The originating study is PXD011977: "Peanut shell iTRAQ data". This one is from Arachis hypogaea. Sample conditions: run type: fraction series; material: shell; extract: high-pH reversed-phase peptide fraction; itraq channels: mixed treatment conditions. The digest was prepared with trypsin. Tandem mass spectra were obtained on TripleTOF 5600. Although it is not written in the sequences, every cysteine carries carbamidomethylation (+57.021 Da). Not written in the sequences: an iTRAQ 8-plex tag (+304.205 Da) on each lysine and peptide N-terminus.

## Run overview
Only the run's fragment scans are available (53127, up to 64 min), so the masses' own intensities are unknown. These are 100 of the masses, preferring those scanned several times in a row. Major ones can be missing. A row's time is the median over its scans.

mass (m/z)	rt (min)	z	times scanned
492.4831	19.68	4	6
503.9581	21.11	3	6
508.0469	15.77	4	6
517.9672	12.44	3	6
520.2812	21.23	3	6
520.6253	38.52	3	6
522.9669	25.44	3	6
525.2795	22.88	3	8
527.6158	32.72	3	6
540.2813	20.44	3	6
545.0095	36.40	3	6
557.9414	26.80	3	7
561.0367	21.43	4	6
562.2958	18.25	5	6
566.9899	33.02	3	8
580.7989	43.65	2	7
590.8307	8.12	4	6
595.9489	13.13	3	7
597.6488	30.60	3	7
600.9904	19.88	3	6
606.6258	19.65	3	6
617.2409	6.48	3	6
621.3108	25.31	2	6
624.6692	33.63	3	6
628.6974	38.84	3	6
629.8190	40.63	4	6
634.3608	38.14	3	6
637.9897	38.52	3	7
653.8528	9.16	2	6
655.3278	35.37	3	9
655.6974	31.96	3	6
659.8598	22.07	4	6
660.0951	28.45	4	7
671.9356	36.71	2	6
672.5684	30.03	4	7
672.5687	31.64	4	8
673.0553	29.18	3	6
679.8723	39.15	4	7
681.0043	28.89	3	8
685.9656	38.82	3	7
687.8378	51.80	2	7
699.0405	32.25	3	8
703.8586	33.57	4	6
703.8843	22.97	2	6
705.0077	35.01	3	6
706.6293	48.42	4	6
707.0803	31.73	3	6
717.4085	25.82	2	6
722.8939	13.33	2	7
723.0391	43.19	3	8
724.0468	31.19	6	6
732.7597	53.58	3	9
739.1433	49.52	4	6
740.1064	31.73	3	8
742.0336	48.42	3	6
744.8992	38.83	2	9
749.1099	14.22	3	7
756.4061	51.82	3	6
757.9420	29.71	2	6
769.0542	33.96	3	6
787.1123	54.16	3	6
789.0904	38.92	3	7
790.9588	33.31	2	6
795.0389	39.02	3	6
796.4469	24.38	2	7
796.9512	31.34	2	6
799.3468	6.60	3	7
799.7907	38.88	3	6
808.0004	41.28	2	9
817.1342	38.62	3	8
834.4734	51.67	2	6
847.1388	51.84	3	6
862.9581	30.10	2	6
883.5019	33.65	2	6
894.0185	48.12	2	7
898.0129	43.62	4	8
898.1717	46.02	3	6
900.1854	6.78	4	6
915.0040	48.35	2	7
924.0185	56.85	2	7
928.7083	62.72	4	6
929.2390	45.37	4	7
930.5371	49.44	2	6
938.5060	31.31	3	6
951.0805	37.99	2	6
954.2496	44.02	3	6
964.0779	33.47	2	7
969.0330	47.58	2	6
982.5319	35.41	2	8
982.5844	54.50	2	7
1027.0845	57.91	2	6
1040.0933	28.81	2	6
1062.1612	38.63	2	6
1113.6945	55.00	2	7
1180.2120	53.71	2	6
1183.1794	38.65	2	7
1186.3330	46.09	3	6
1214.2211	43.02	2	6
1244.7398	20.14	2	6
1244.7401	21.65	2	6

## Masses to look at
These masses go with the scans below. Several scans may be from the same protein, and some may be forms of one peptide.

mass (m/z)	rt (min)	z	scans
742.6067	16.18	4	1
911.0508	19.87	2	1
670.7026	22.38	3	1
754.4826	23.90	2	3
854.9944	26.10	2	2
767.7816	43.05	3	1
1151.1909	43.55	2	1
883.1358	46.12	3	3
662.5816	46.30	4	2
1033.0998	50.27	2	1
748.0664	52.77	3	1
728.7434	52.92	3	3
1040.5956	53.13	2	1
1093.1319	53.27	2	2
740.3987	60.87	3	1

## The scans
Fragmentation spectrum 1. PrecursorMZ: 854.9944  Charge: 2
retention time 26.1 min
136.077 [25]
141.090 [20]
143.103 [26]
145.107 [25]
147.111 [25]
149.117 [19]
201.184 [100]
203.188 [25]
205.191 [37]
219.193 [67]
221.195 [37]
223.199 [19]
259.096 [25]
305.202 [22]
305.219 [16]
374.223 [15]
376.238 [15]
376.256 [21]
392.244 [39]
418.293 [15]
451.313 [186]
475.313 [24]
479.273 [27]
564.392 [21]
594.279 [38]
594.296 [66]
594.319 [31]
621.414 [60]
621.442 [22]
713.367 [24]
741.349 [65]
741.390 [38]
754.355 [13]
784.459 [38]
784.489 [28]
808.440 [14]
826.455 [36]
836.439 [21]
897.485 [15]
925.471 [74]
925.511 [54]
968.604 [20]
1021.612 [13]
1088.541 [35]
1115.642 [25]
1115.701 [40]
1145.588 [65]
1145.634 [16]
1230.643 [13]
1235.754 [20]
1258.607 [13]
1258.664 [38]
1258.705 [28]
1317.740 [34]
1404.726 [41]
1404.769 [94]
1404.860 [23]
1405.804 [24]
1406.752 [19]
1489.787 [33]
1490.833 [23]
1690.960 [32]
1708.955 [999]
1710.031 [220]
Interpretation: SSDFLAYGIK (prob. 99%)
Source protein: Lipoxygenase (Ahy_A09g046047, A0A445BNU6)
Fragment matches: 136.08 is imm Y, 392.24 is b1, 451.31 is y1, 479.27 is b2, 564.39 is y2, 594.30 is b3, 621.41 is y3, 784.49 is y4, 836.44 is b5-H2O, 925.51 is b6, 968.60 is y6, 1088.54 is b7, 1145.59 is b8, 1258.66 is b9, 1317.74 is y9, 1708.96 is p

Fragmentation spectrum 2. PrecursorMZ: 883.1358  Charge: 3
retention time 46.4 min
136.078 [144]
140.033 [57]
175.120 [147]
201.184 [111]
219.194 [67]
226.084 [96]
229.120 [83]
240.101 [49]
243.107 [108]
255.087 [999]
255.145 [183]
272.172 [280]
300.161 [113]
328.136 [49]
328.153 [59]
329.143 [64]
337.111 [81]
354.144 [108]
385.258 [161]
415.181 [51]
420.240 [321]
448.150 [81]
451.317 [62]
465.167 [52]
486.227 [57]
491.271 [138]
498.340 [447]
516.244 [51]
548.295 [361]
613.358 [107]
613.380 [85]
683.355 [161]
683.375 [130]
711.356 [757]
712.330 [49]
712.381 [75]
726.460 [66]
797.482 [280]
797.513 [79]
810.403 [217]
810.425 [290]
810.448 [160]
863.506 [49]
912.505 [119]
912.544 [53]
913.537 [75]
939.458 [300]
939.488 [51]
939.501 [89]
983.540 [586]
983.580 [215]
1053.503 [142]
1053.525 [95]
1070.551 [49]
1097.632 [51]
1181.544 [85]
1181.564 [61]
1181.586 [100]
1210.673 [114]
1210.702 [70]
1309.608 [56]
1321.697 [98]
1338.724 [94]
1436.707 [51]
Interpretation: DAGYVENQQQNIADAIDLLPR (prob. 99%)
Source protein: MINDY deubiquitinase domain-containing protein (Ahy_B05g079158, A0A444Z918)
Fragment matches: 136.08 is imm Y, 175.12 is y1, 243.11 is NQ internal, 255.15 is y2-NH3, 272.17 is y2, 385.26 is y3, 415.18 is DAID internal, 420.24 is b1, 491.27 is b2, 498.34 is y4, 548.30 is b3, 613.36 is y5, 711.36 is b4, 726.46 is y6, 797.48 is y7, 810.43 is b5, 912.51 is y8, 939.46 is b6, 983.54 is y9, 1053.53 is b7, 1070.55 is y19-NH3++, 1181.56 is b8, 1210.67 is y11, 1309.61 is b9, 1321.70 is y12-NH3, 1338.72 is y12

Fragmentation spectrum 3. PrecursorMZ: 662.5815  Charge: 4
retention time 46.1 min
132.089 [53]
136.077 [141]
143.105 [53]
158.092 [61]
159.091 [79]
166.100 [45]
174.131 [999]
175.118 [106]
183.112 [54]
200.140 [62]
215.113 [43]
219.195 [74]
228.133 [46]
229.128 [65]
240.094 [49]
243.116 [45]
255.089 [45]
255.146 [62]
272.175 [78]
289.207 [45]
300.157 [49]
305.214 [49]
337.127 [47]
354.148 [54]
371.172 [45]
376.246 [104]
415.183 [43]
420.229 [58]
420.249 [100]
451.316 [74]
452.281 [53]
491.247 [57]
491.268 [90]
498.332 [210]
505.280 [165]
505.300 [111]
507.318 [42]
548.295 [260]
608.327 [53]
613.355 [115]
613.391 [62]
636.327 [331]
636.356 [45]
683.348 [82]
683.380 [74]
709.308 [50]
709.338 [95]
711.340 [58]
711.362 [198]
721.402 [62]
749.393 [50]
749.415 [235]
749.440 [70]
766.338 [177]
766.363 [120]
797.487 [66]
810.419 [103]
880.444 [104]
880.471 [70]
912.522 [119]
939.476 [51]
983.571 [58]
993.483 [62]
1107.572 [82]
Same neutral mass as scan 2, at another charge and at about the same time. Shared peaks include scan 2's b5, b6, y1, y2, y4, y5, y7 and y8.
Interpretation: DAGYVENQQQNIADAIDLLPR (prob. 99%)
Source protein: MINDY deubiquitinase domain-containing protein (Ahy_B05g079158, A0A444Z918)
Fragment matches: 136.08 is imm Y, 158.09 is y1-NH3, 175.12 is y1, 255.15 is y2-NH3, 272.18 is y2, 300.16 is IAD internal, 305.21 is intact tag, 415.18 is DAID internal, 491.27 is b2, 498.33 is y4, 548.30 is b3, 613.36 is y5, 711.36 is b4, 797.49 is y7, 810.42 is b5, 912.52 is y8, 939.48 is b6, 983.57 is y9

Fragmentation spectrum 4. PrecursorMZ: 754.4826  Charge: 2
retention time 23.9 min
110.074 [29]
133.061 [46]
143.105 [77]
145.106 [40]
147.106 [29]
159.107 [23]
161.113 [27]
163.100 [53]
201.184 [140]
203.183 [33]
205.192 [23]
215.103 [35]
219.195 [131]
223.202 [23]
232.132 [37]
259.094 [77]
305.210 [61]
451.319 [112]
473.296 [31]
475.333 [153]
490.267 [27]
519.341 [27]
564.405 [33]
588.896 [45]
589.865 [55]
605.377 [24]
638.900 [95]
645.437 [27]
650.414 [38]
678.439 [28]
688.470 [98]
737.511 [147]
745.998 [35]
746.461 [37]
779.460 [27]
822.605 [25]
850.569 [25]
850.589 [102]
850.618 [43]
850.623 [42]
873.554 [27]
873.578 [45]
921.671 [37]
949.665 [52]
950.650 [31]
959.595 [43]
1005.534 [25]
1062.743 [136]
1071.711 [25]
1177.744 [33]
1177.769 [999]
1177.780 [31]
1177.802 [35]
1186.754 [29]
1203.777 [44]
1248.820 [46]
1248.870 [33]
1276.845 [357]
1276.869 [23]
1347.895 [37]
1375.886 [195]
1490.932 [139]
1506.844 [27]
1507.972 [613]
Interpretation: KLVLDVVN (prob. 99%)
Source protein: Cytochrome c domain-containing protein (Ahy_A01g004046, A0A445EV57)
Fragment matches: 133.06 is y1, 215.10 is y2-NH3, 232.13 is y2, 688.47 is b7++, 737.51 is b1, 822.61 is a2, 850.59 is b2, 921.67 is a3, 949.67 is b3, 1062.74 is b4, 1177.78 is b5, 1276.85 is b6, 1375.89 is b7, 1507.97 is p

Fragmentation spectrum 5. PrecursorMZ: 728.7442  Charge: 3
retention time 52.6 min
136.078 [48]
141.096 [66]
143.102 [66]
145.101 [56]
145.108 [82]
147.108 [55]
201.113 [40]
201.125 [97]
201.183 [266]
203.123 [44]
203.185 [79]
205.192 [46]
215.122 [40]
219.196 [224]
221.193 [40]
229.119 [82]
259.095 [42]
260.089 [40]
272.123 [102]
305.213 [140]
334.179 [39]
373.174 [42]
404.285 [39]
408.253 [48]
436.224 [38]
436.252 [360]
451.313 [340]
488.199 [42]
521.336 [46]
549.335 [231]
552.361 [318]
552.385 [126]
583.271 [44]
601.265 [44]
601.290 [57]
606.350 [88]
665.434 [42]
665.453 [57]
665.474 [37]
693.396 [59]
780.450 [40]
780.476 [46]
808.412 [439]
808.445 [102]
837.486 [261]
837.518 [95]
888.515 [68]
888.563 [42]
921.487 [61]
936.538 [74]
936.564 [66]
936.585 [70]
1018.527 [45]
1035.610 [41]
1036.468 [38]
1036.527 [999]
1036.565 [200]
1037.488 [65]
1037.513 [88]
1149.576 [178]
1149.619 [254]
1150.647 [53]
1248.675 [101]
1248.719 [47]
Interpretation: MLGSDIDLVVGDITK (prob. 99%)
Source protein: NADH:ubiquinone oxidoreductase intermediate-associated protein 30 domain-containing protein (Ahy_B10g106561, A0A444XBU1)
Fragment matches: 229.12 is DI internal, 260.09 is GSD internal, 272.12 is VGD internal, 305.21 is intact tag, 408.25 is a1, 436.25 is b1, 451.31 is y1, 521.34 is a2, 549.34 is b2, 552.36 is y2, 606.35 is b3, 665.45 is y3, 693.40 is b4, 780.48 is y4, 808.41 is b5, 837.49 is y5, 921.49 is b6, 936.56 is y6, 1018.53 is b7-H2O, 1036.53 is b7, 1149.62 is b8, 1248.68 is b9

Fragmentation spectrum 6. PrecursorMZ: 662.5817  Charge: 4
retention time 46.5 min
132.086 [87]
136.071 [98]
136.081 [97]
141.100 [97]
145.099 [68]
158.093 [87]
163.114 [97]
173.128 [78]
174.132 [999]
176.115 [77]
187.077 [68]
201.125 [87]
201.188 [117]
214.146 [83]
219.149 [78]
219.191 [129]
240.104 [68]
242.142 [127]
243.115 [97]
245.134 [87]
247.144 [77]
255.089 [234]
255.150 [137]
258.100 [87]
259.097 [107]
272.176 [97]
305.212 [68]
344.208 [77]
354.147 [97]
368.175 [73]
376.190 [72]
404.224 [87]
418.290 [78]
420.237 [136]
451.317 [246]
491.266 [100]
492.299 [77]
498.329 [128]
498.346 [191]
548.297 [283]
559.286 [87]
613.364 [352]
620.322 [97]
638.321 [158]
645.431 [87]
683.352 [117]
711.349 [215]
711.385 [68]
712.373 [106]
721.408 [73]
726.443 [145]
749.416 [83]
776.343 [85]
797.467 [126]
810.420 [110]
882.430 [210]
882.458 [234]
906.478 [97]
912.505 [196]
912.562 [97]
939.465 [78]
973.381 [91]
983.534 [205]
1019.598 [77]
Same precursor as scan 3 and at about the same time. Recurring here: that scan's b2, b3, b4, b5, b6, y2, y5 and y8.
Interpretation: DAGYVENQQQNIADAIDLLPR (prob. 99%)
Source protein: MINDY deubiquitinase domain-containing protein (Ahy_B05g079158, A0A444Z918)
Fragment matches: 158.09 is y1-NH3, 255.15 is y2-NH3, 272.18 is y2, 305.21 is intact tag, 420.24 is b1, 491.27 is b2, 498.35 is y4, 548.30 is b3, 613.36 is y5, 711.35 is b4, 726.44 is y6, 797.47 is y7, 810.42 is b5, 912.51 is y8, 939.47 is b6, 983.53 is y9

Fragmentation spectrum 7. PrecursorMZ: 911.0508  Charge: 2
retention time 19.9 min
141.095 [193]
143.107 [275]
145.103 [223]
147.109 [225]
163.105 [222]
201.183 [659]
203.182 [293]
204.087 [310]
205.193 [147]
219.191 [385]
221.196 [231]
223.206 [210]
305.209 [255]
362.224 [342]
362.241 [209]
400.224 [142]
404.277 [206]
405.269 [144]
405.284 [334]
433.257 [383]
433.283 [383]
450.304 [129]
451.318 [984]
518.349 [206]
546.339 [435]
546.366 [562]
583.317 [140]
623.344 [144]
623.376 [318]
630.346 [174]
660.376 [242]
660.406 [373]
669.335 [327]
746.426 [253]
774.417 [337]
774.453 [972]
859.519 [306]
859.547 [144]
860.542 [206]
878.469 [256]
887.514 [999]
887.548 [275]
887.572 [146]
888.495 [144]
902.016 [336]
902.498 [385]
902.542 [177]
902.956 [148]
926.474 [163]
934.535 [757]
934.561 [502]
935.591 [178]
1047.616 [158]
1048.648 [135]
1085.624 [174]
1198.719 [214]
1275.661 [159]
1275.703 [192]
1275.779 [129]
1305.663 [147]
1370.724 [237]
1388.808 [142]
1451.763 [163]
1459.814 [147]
Interpretation: GAINNLPTLGDK (prob. 99%)
Source protein: Lipoxygenase (Ahy_A09g046047, A0A445BNU6)
Fragment matches: 362.24 is b1, 405.27 is a2, 451.32 is y1, 623.38 is y3, 660.41 is b4, 774.45 is b5, 887.51 is b6, 902.02 is p-H2O++, 902.54 is p-NH3++, 934.56 is y6, 1047.62 is y7, 1085.62 is b8, 1198.72 is b9, 1275.70 is y9, 1388.81 is y10, 1459.81 is y11

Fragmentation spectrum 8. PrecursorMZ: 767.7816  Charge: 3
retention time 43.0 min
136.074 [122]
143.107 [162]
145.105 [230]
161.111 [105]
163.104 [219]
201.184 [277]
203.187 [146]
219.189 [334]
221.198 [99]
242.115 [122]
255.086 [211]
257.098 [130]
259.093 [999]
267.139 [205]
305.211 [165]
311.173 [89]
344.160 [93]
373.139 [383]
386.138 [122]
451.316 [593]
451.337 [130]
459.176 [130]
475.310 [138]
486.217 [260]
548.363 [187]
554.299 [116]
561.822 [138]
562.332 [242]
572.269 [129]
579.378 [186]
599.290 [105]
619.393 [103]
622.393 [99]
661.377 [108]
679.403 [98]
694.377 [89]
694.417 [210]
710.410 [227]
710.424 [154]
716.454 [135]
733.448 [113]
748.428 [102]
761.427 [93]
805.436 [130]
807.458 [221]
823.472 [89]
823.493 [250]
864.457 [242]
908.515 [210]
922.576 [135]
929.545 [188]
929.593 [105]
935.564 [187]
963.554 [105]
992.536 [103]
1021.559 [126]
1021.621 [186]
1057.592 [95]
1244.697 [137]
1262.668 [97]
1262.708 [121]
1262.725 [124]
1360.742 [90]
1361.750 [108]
Interpretation: GLFGQTITGTVVLMQK (prob. 99%)
Source protein: Lipoxygenase (Ahy_A09g046047, A0A445BNU6)
Fragment matches: 305.21 is intact tag, 451.32 is y1, 475.31 is b2, 579.38 is y2, 622.39 is b3, 679.40 is b4, 710.41 is y3, 807.46 is b5, 823.49 is y4, 908.52 is b6, 922.58 is y5, 1021.62 is y6, 1262.71 is b10-H2O, 1262.73 is y9-H2O, 1361.75 is b11-H2O

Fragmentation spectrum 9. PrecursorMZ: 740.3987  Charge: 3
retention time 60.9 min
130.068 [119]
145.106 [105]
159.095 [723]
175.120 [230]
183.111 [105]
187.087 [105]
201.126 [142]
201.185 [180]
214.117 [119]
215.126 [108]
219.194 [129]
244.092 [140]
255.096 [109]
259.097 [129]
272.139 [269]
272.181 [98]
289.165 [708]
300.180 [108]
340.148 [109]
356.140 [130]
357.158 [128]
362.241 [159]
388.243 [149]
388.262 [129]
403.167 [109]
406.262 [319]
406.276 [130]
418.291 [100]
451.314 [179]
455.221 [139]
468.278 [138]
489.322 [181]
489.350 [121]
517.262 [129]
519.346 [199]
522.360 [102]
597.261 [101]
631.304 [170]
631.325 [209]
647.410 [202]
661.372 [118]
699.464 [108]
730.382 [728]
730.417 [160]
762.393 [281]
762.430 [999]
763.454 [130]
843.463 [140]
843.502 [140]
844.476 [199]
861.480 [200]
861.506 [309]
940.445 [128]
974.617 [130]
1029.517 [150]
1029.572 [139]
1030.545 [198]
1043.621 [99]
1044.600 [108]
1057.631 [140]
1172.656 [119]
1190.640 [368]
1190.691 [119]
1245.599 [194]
Interpretation: TLQDVISEWIVNLDNR (prob. 99%)
Source protein: RING-type domain-containing protein (Ahy_A03g012309, A0A445DT17)
Fragment matches: 175.12 is y1, 183.11 is IS-H2O internal, 201.13 is IS internal, 244.09 is QD internal, 272.14 is y2-NH3, 289.17 is y2, 406.26 is b1, 519.35 is b2, 631.33 is y5, 647.41 is b3, 730.38 is y6, 762.43 is b4, 843.46 is y7, 843.50 is b5-H2O, 844.48 is b5-NH3, 861.51 is b5, 1043.62 is b7-H2O, 1044.60 is b7-NH3, 1172.66 is b8-H2O, 1190.64 is b8, 1245.60 is y10

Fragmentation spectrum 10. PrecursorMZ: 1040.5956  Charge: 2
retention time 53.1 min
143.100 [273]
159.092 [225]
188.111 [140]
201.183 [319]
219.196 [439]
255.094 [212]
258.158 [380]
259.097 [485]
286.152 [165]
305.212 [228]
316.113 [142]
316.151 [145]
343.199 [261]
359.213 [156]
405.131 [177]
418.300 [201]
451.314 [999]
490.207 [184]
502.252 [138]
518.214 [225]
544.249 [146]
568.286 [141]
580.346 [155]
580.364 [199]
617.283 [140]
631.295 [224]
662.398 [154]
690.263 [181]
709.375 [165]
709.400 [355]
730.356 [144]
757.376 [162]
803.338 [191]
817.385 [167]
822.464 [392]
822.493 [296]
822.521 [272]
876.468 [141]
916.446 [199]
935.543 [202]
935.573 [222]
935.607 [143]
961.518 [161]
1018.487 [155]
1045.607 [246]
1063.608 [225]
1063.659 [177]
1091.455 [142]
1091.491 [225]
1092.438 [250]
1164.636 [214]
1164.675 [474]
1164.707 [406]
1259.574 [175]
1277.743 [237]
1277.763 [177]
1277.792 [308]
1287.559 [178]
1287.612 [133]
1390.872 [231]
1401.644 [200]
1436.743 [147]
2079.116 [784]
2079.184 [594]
Interpretation: unidentified

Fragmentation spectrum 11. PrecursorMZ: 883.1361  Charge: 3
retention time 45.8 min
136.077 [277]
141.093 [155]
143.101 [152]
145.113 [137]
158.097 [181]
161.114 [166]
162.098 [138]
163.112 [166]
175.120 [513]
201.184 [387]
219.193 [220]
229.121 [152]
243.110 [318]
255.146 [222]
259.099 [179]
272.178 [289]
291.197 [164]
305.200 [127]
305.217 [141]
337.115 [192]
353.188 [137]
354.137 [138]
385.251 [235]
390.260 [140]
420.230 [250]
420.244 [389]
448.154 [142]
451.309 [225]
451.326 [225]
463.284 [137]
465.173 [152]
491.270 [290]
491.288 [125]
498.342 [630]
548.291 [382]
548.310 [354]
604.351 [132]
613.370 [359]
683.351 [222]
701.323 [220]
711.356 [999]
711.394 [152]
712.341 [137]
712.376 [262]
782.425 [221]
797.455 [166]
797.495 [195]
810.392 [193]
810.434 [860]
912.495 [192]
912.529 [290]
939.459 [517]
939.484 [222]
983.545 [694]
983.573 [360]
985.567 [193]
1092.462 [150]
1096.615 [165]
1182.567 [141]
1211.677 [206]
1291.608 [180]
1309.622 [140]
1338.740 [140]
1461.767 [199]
The same precursor as scan 2. Shared peaks include that scan's b9, y1, y3, y4, y5, y7, y9 and y12.
Interpretation: DAGYVENQQQNIADAIDLLPR (prob. 99%)
Source protein: MINDY deubiquitinase domain-containing protein (Ahy_B05g079158, A0A444Z918)
Fragment matches: 136.08 is imm Y, 175.12 is y1, 229.12 is VE internal, 243.11 is NQ internal, 255.15 is y2-NH3, 385.25 is y3, 420.24 is b1, 463.28 is a2, 491.27 is b2, 498.34 is y4, 548.29 is b3, 613.37 is y5, 711.36 is b4, 797.50 is y7, 810.43 is b5, 912.53 is y8, 939.48 is b6, 983.55 is y9, 1096.62 is y10, 1291.61 is b9-H2O, 1309.62 is b9, 1338.74 is y12

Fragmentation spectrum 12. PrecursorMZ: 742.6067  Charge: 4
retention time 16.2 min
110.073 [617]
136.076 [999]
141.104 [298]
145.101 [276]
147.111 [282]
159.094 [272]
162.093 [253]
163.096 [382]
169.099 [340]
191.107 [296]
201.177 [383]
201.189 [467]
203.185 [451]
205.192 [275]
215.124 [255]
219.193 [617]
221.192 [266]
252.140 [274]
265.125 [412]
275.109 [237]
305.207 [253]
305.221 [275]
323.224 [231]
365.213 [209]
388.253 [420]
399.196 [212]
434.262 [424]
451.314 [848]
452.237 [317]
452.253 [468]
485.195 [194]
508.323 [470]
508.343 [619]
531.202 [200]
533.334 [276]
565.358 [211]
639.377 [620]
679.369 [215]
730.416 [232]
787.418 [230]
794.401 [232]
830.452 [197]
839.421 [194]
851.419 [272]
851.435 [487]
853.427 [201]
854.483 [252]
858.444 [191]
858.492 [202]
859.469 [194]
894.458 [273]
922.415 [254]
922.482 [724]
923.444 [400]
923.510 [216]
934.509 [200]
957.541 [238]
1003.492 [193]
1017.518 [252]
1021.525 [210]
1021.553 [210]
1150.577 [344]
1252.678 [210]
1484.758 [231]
Interpretation: M(ox)LNDGAVEYEDGTPATESQMGK (prob. 90%)
Source protein: Cytochrome c domain-containing protein (Ahy_A01g004046, A0A445EV57)
Fragment matches: 136.08 is imm Y, 451.31 is y1, 452.25 is b1, 508.34 is y2, 639.38 is y3, 679.37 is b3, 787.42 is b5-CH4SO, 794.40 is b4, 851.42 is b5, 854.48 is y5, 1021.53 is b7, 1150.58 is b8

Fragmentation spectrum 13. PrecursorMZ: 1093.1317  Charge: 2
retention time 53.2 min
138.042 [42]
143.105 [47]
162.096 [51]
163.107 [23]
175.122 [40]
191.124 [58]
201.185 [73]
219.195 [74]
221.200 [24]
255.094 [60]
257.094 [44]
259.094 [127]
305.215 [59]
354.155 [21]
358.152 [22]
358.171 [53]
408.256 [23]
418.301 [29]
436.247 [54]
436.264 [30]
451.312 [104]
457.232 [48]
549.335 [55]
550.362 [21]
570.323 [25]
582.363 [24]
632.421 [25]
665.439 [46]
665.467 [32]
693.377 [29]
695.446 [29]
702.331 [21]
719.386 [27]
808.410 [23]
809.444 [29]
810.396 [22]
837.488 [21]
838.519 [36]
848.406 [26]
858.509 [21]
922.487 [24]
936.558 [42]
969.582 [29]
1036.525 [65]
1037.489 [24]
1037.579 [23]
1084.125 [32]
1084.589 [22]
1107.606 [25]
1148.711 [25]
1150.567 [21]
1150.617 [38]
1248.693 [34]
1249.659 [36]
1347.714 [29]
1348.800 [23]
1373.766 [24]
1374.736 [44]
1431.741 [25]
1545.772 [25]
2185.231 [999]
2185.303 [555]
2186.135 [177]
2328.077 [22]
Interpretation: MLGSDIDLVVGDITK as its M+1 isotope (prob. 90%)
Source protein: NADH:ubiquinone oxidoreductase intermediate-associated protein 30 domain-containing protein (Ahy_B10g106561, A0A444XBU1)
Fragment matches: 408.26 is a1, 436.25 is b1, 451.31 is y1, 549.34 is b2, 665.44 is y3, 693.38 is b4, 808.41 is b5, 809.44 is y13-H2O++, 837.49 is y5, 936.56 is y6, 1036.53 is b7, 1148.71 is y8, 1248.69 is b9, 1347.71 is b10

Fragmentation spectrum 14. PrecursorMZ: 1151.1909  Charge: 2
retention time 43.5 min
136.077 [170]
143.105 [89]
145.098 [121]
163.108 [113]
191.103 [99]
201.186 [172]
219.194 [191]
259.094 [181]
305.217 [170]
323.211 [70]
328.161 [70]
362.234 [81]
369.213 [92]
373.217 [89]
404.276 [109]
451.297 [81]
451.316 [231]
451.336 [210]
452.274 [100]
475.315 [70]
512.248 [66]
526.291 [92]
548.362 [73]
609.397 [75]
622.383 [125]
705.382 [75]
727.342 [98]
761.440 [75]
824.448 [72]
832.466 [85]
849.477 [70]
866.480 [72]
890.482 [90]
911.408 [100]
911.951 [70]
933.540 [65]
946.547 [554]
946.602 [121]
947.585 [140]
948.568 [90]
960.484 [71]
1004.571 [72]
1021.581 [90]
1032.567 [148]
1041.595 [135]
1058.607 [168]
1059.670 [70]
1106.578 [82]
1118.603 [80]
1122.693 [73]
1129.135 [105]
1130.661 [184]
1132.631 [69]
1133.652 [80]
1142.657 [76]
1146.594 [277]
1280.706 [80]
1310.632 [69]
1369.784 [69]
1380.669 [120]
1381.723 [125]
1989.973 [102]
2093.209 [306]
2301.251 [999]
Same neutral mass as scan 8, in a different charge state. Recurring here: that scan's b2, b3 and y1.
Interpretation: GLFGQTITGTVVLMQK (prob. 90%)
Source protein: Lipoxygenase (Ahy_A09g046047, A0A445BNU6)
Fragment matches: 362.23 is b1, 451.32 is y1, 475.32 is b2, 622.38 is b3, 1004.57 is b7-NH3, 1021.58 is b7, 1122.69 is y7, 1142.66 is p-NH3++, 1280.71 is b10

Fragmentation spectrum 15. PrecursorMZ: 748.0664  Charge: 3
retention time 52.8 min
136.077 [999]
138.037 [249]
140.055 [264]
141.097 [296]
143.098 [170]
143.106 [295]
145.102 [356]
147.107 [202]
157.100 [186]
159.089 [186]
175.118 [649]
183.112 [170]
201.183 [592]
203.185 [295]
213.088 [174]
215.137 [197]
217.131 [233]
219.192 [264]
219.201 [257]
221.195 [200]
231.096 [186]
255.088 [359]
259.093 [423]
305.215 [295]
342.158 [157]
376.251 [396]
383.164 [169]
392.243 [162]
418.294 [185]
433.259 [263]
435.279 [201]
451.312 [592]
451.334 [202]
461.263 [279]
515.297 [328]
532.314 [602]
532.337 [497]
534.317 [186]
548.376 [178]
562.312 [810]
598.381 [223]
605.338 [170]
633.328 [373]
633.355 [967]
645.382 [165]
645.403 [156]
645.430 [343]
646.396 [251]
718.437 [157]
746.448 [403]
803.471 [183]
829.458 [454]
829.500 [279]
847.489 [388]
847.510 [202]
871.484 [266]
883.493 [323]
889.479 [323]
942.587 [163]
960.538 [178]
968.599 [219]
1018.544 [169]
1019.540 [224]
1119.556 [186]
Interpretation: AGEAITLYTEEDIPFLR (prob. 99%)
Source protein: RNA helicase (Ahy_A06g026015, A0A445CJ69)
Fragment matches: 136.08 is imm Y, 175.12 is y1, 305.22 is intact tag, 376.25 is b1, 435.28 is y3, 515.30 is y4-NH3, 532.31 is y4, 534.32 is a3, 562.31 is b3, 633.36 is b4, 645.40 is y5, 718.44 is a5, 746.45 is b5, 829.46 is b6-H2O, 847.49 is b6, 871.48 is y7-H2O, 889.48 is y7, 1119.56 is y9

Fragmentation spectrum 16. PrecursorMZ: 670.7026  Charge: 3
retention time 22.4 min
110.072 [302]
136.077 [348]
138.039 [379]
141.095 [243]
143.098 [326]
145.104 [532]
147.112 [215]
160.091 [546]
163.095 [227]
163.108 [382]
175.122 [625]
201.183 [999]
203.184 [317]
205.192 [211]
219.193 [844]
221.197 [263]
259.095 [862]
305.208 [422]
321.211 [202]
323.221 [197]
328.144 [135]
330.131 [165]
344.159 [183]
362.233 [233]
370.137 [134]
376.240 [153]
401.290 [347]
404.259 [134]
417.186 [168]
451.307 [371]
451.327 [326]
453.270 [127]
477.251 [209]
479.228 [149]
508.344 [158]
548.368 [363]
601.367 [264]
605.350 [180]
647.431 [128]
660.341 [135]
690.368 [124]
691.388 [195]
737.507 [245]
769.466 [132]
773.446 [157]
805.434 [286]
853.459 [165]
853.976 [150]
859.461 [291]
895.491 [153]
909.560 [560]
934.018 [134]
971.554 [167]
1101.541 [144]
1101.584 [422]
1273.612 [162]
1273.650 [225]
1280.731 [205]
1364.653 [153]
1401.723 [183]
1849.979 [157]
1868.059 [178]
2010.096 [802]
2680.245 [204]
Interpretation: KGDIEEEAELLR (prob. 99%)
Source protein: MINDY deubiquitinase domain-containing protein (Ahy_B05g079158, A0A444Z918)
Fragment matches: 175.12 is y1, 401.29 is y3, 601.37 is y5, 737.51 is b1, 805.43 is b9++, 853.46 is b10-NH3++, 859.46 is y7, 909.56 is b3, 1101.58 is y9, 1273.61 is y11, 1280.73 is b6

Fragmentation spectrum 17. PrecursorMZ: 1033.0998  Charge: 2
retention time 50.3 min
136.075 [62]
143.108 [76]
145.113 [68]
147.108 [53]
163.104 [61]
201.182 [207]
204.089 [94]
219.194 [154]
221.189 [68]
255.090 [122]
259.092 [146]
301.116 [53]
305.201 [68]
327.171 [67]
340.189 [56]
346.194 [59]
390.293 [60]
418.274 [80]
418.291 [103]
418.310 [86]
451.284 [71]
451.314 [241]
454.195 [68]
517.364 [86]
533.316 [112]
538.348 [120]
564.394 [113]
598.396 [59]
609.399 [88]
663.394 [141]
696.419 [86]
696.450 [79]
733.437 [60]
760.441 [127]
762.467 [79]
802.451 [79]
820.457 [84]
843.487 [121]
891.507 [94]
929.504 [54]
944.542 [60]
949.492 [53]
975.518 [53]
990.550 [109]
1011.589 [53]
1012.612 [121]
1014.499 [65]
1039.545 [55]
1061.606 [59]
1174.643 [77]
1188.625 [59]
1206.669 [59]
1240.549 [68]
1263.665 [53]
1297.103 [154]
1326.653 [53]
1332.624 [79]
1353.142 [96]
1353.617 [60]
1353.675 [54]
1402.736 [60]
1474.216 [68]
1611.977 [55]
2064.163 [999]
Interpretation: LVNEVMALPDDLK (prob. 99%)
Source protein: CYTH domain-containing protein (Ahy_A05g022138, A0A445CZS7)
Fragment matches: 390.29 is a1, 418.29 is b1, 451.31 is y1, 517.36 is b2, 564.39 is y2, 760.44 is b4, 891.51 is y5, 990.55 is b6, 1061.61 is b7, 1188.63 is y8-H2O, 1206.67 is y8

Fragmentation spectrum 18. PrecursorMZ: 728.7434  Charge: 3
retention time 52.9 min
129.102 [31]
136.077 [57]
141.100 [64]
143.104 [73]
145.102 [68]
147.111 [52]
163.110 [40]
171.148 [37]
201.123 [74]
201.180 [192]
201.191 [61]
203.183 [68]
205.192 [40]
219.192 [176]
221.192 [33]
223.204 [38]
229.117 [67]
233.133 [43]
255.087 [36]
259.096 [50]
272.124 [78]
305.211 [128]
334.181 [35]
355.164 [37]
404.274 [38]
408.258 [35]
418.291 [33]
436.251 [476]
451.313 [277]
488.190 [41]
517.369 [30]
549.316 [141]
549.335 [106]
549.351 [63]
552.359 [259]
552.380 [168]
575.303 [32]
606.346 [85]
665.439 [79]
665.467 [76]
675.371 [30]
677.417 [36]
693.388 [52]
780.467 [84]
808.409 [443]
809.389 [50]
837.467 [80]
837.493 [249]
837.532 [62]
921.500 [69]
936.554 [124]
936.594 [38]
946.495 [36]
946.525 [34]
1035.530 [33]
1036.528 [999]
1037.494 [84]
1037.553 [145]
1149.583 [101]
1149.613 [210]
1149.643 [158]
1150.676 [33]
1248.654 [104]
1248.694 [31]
The same precursor as scan 5 and at about the same time. The peaks in common include scan 5's b8, b9, y1, y2, y3, y4, y5 and y6.
Interpretation: MLGSDIDLVVGDITK (prob. 99%)
Source protein: NADH:ubiquinone oxidoreductase intermediate-associated protein 30 domain-containing protein (Ahy_B10g106561, A0A444XBU1)
Fragment matches: 201.12 is DI-CO internal, 229.12 is DI internal, 272.12 is VGD internal, 305.21 is intact tag, 408.26 is a1, 436.25 is b1, 451.31 is y1, 549.34 is b2, 552.36 is y2, 606.35 is b3, 665.44 is y3, 675.37 is b4-H2O, 693.39 is b4, 780.47 is y4, 808.41 is b5, 837.49 is y5, 921.50 is b6, 936.55 is y6, 1036.53 is b7, 1149.61 is b8, 1248.69 is b9

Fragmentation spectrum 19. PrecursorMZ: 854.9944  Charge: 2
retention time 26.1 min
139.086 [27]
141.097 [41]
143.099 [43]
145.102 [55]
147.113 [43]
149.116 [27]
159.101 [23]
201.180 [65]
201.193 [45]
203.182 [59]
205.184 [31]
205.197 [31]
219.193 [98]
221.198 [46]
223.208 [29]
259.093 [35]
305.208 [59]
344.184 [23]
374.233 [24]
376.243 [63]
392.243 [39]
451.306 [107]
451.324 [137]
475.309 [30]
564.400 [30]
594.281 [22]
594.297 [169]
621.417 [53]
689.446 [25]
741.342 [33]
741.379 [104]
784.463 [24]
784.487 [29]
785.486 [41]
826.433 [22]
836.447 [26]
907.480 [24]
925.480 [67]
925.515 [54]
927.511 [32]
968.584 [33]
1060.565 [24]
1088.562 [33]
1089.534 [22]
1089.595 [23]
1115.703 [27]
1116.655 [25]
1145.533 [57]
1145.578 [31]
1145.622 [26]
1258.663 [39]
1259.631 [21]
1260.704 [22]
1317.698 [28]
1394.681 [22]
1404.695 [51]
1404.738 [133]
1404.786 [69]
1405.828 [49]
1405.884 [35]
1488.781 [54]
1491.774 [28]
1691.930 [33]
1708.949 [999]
Same precursor as scan 1 and at about the same time. Shared peaks include that scan's b3, b7, b8, b9, y1, y2, y3 and y4.
Interpretation: SSDFLAYGIK (prob. 99%)
Source protein: Lipoxygenase (Ahy_A09g046047, A0A445BNU6)
Fragment matches: 392.24 is b1, 451.32 is y1, 564.40 is y2, 594.30 is b3, 621.42 is y3, 741.38 is b4, 784.49 is y4, 836.45 is b5-H2O, 907.48 is b6-H2O, 925.48 is b6, 1060.57 is a7, 1088.56 is b7, 1145.58 is b8, 1258.66 is b9

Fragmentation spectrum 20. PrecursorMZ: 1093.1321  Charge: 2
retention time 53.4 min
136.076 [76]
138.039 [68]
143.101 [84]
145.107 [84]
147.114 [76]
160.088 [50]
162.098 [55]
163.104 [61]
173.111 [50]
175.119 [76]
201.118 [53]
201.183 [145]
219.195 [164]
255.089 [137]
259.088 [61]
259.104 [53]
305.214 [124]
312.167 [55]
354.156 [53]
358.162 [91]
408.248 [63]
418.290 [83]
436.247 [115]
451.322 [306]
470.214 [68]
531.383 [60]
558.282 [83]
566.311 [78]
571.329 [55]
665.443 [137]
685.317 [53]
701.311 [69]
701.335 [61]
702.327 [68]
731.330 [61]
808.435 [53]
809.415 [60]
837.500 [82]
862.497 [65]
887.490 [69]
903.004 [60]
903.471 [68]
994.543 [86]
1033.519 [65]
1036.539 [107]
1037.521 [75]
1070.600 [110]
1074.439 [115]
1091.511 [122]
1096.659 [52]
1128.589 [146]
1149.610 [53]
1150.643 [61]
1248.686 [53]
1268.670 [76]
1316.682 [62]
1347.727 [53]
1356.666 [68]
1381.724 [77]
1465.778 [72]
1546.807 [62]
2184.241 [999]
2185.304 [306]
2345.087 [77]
Interpretation: MLGSDIDLVVGDITK as its M+1 isotope (prob. 80%)
Source protein: NADH:ubiquinone oxidoreductase intermediate-associated protein 30 domain-containing protein (Ahy_B10g106561, A0A444XBU1), if the peptide is right
Fragment matches: 305.21 is intact tag, 436.25 is b1, 451.32 is y1, 665.44 is y3, 837.50 is y5, 1036.54 is b7, 1149.61 is b8, 1248.69 is b9, 1347.73 is b10, 2184.24 is p

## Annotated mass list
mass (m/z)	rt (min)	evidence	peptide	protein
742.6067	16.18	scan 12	M(ox)LNDGAVEYEDGTPATESQMGK	Cytochrome c domain-containing protein (A0A445EV57)
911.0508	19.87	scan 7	GAINNLPTLGDK	Lipoxygenase (A0A445BNU6)
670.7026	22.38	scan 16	KGDIEEEAELLR	MINDY deubiquitinase domain-containing protein (A0A444Z918)
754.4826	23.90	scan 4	KLVLDVVN	Cytochrome c domain-containing protein (A0A445EV57)
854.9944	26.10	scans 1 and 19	SSDFLAYGIK	Lipoxygenase (A0A445BNU6)
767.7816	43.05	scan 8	GLFGQTITGTVVLMQK	Lipoxygenase (A0A445BNU6)
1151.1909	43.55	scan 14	GLFGQTITGTVVLMQK	Lipoxygenase (A0A445BNU6)
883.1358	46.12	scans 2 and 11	DAGYVENQQQNIADAIDLLPR	MINDY deubiquitinase domain-containing protein (A0A444Z918)
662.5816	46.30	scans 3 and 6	DAGYVENQQQNIADAIDLLPR	MINDY deubiquitinase domain-containing protein (A0A444Z918)
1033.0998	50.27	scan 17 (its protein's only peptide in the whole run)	LVNEVMALPDDLK	CYTH domain-containing protein (A0A445CZS7) (rests on one peptide)
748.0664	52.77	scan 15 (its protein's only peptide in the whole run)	AGEAITLYTEEDIPFLR	RNA helicase (A0A445CJ69) (rests on one peptide)
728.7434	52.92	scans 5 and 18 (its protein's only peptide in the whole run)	MLGSDIDLVVGDITK	NADH:ubiquinone oxidoreductase intermediate-associated protein 30 domain-containing protein (A0A444XBU1) (rests on one peptide)
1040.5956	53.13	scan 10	unlabelled	-
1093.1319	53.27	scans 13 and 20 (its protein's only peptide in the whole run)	MLGSDIDLVVGDITK as its M+1 isotope	NADH:ubiquinone oxidoreductase intermediate-associated protein 30 domain-containing protein (A0A444XBU1) (rests on one peptide)
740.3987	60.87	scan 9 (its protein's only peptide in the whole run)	TLQDVISEWIVNLDNR	RING-type domain-containing protein (A0A445DT17) (rests on one peptide)

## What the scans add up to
- Scans 1, 7, 8, 14 and 19: 3 peptides of Lipoxygenase (Ahy_A09g046047, A0A445BNU6). These scans cover residues 2-17, 80-91 and 266-275 of its 855 residues.
- Scans 2, 3, 6, 11 and 16: 2 peptides of MINDY deubiquitinase domain-containing protein (Ahy_B05g079158, A0A444Z918). These scans cover residues 118-138 and 258-269 of its 720 residues.
- Scans 4 and 12: 2 peptides of Cytochrome c domain-containing protein (Ahy_A01g004046, A0A445EV57). These scans cover residues 229-250 and 300-307 of its 307 residues.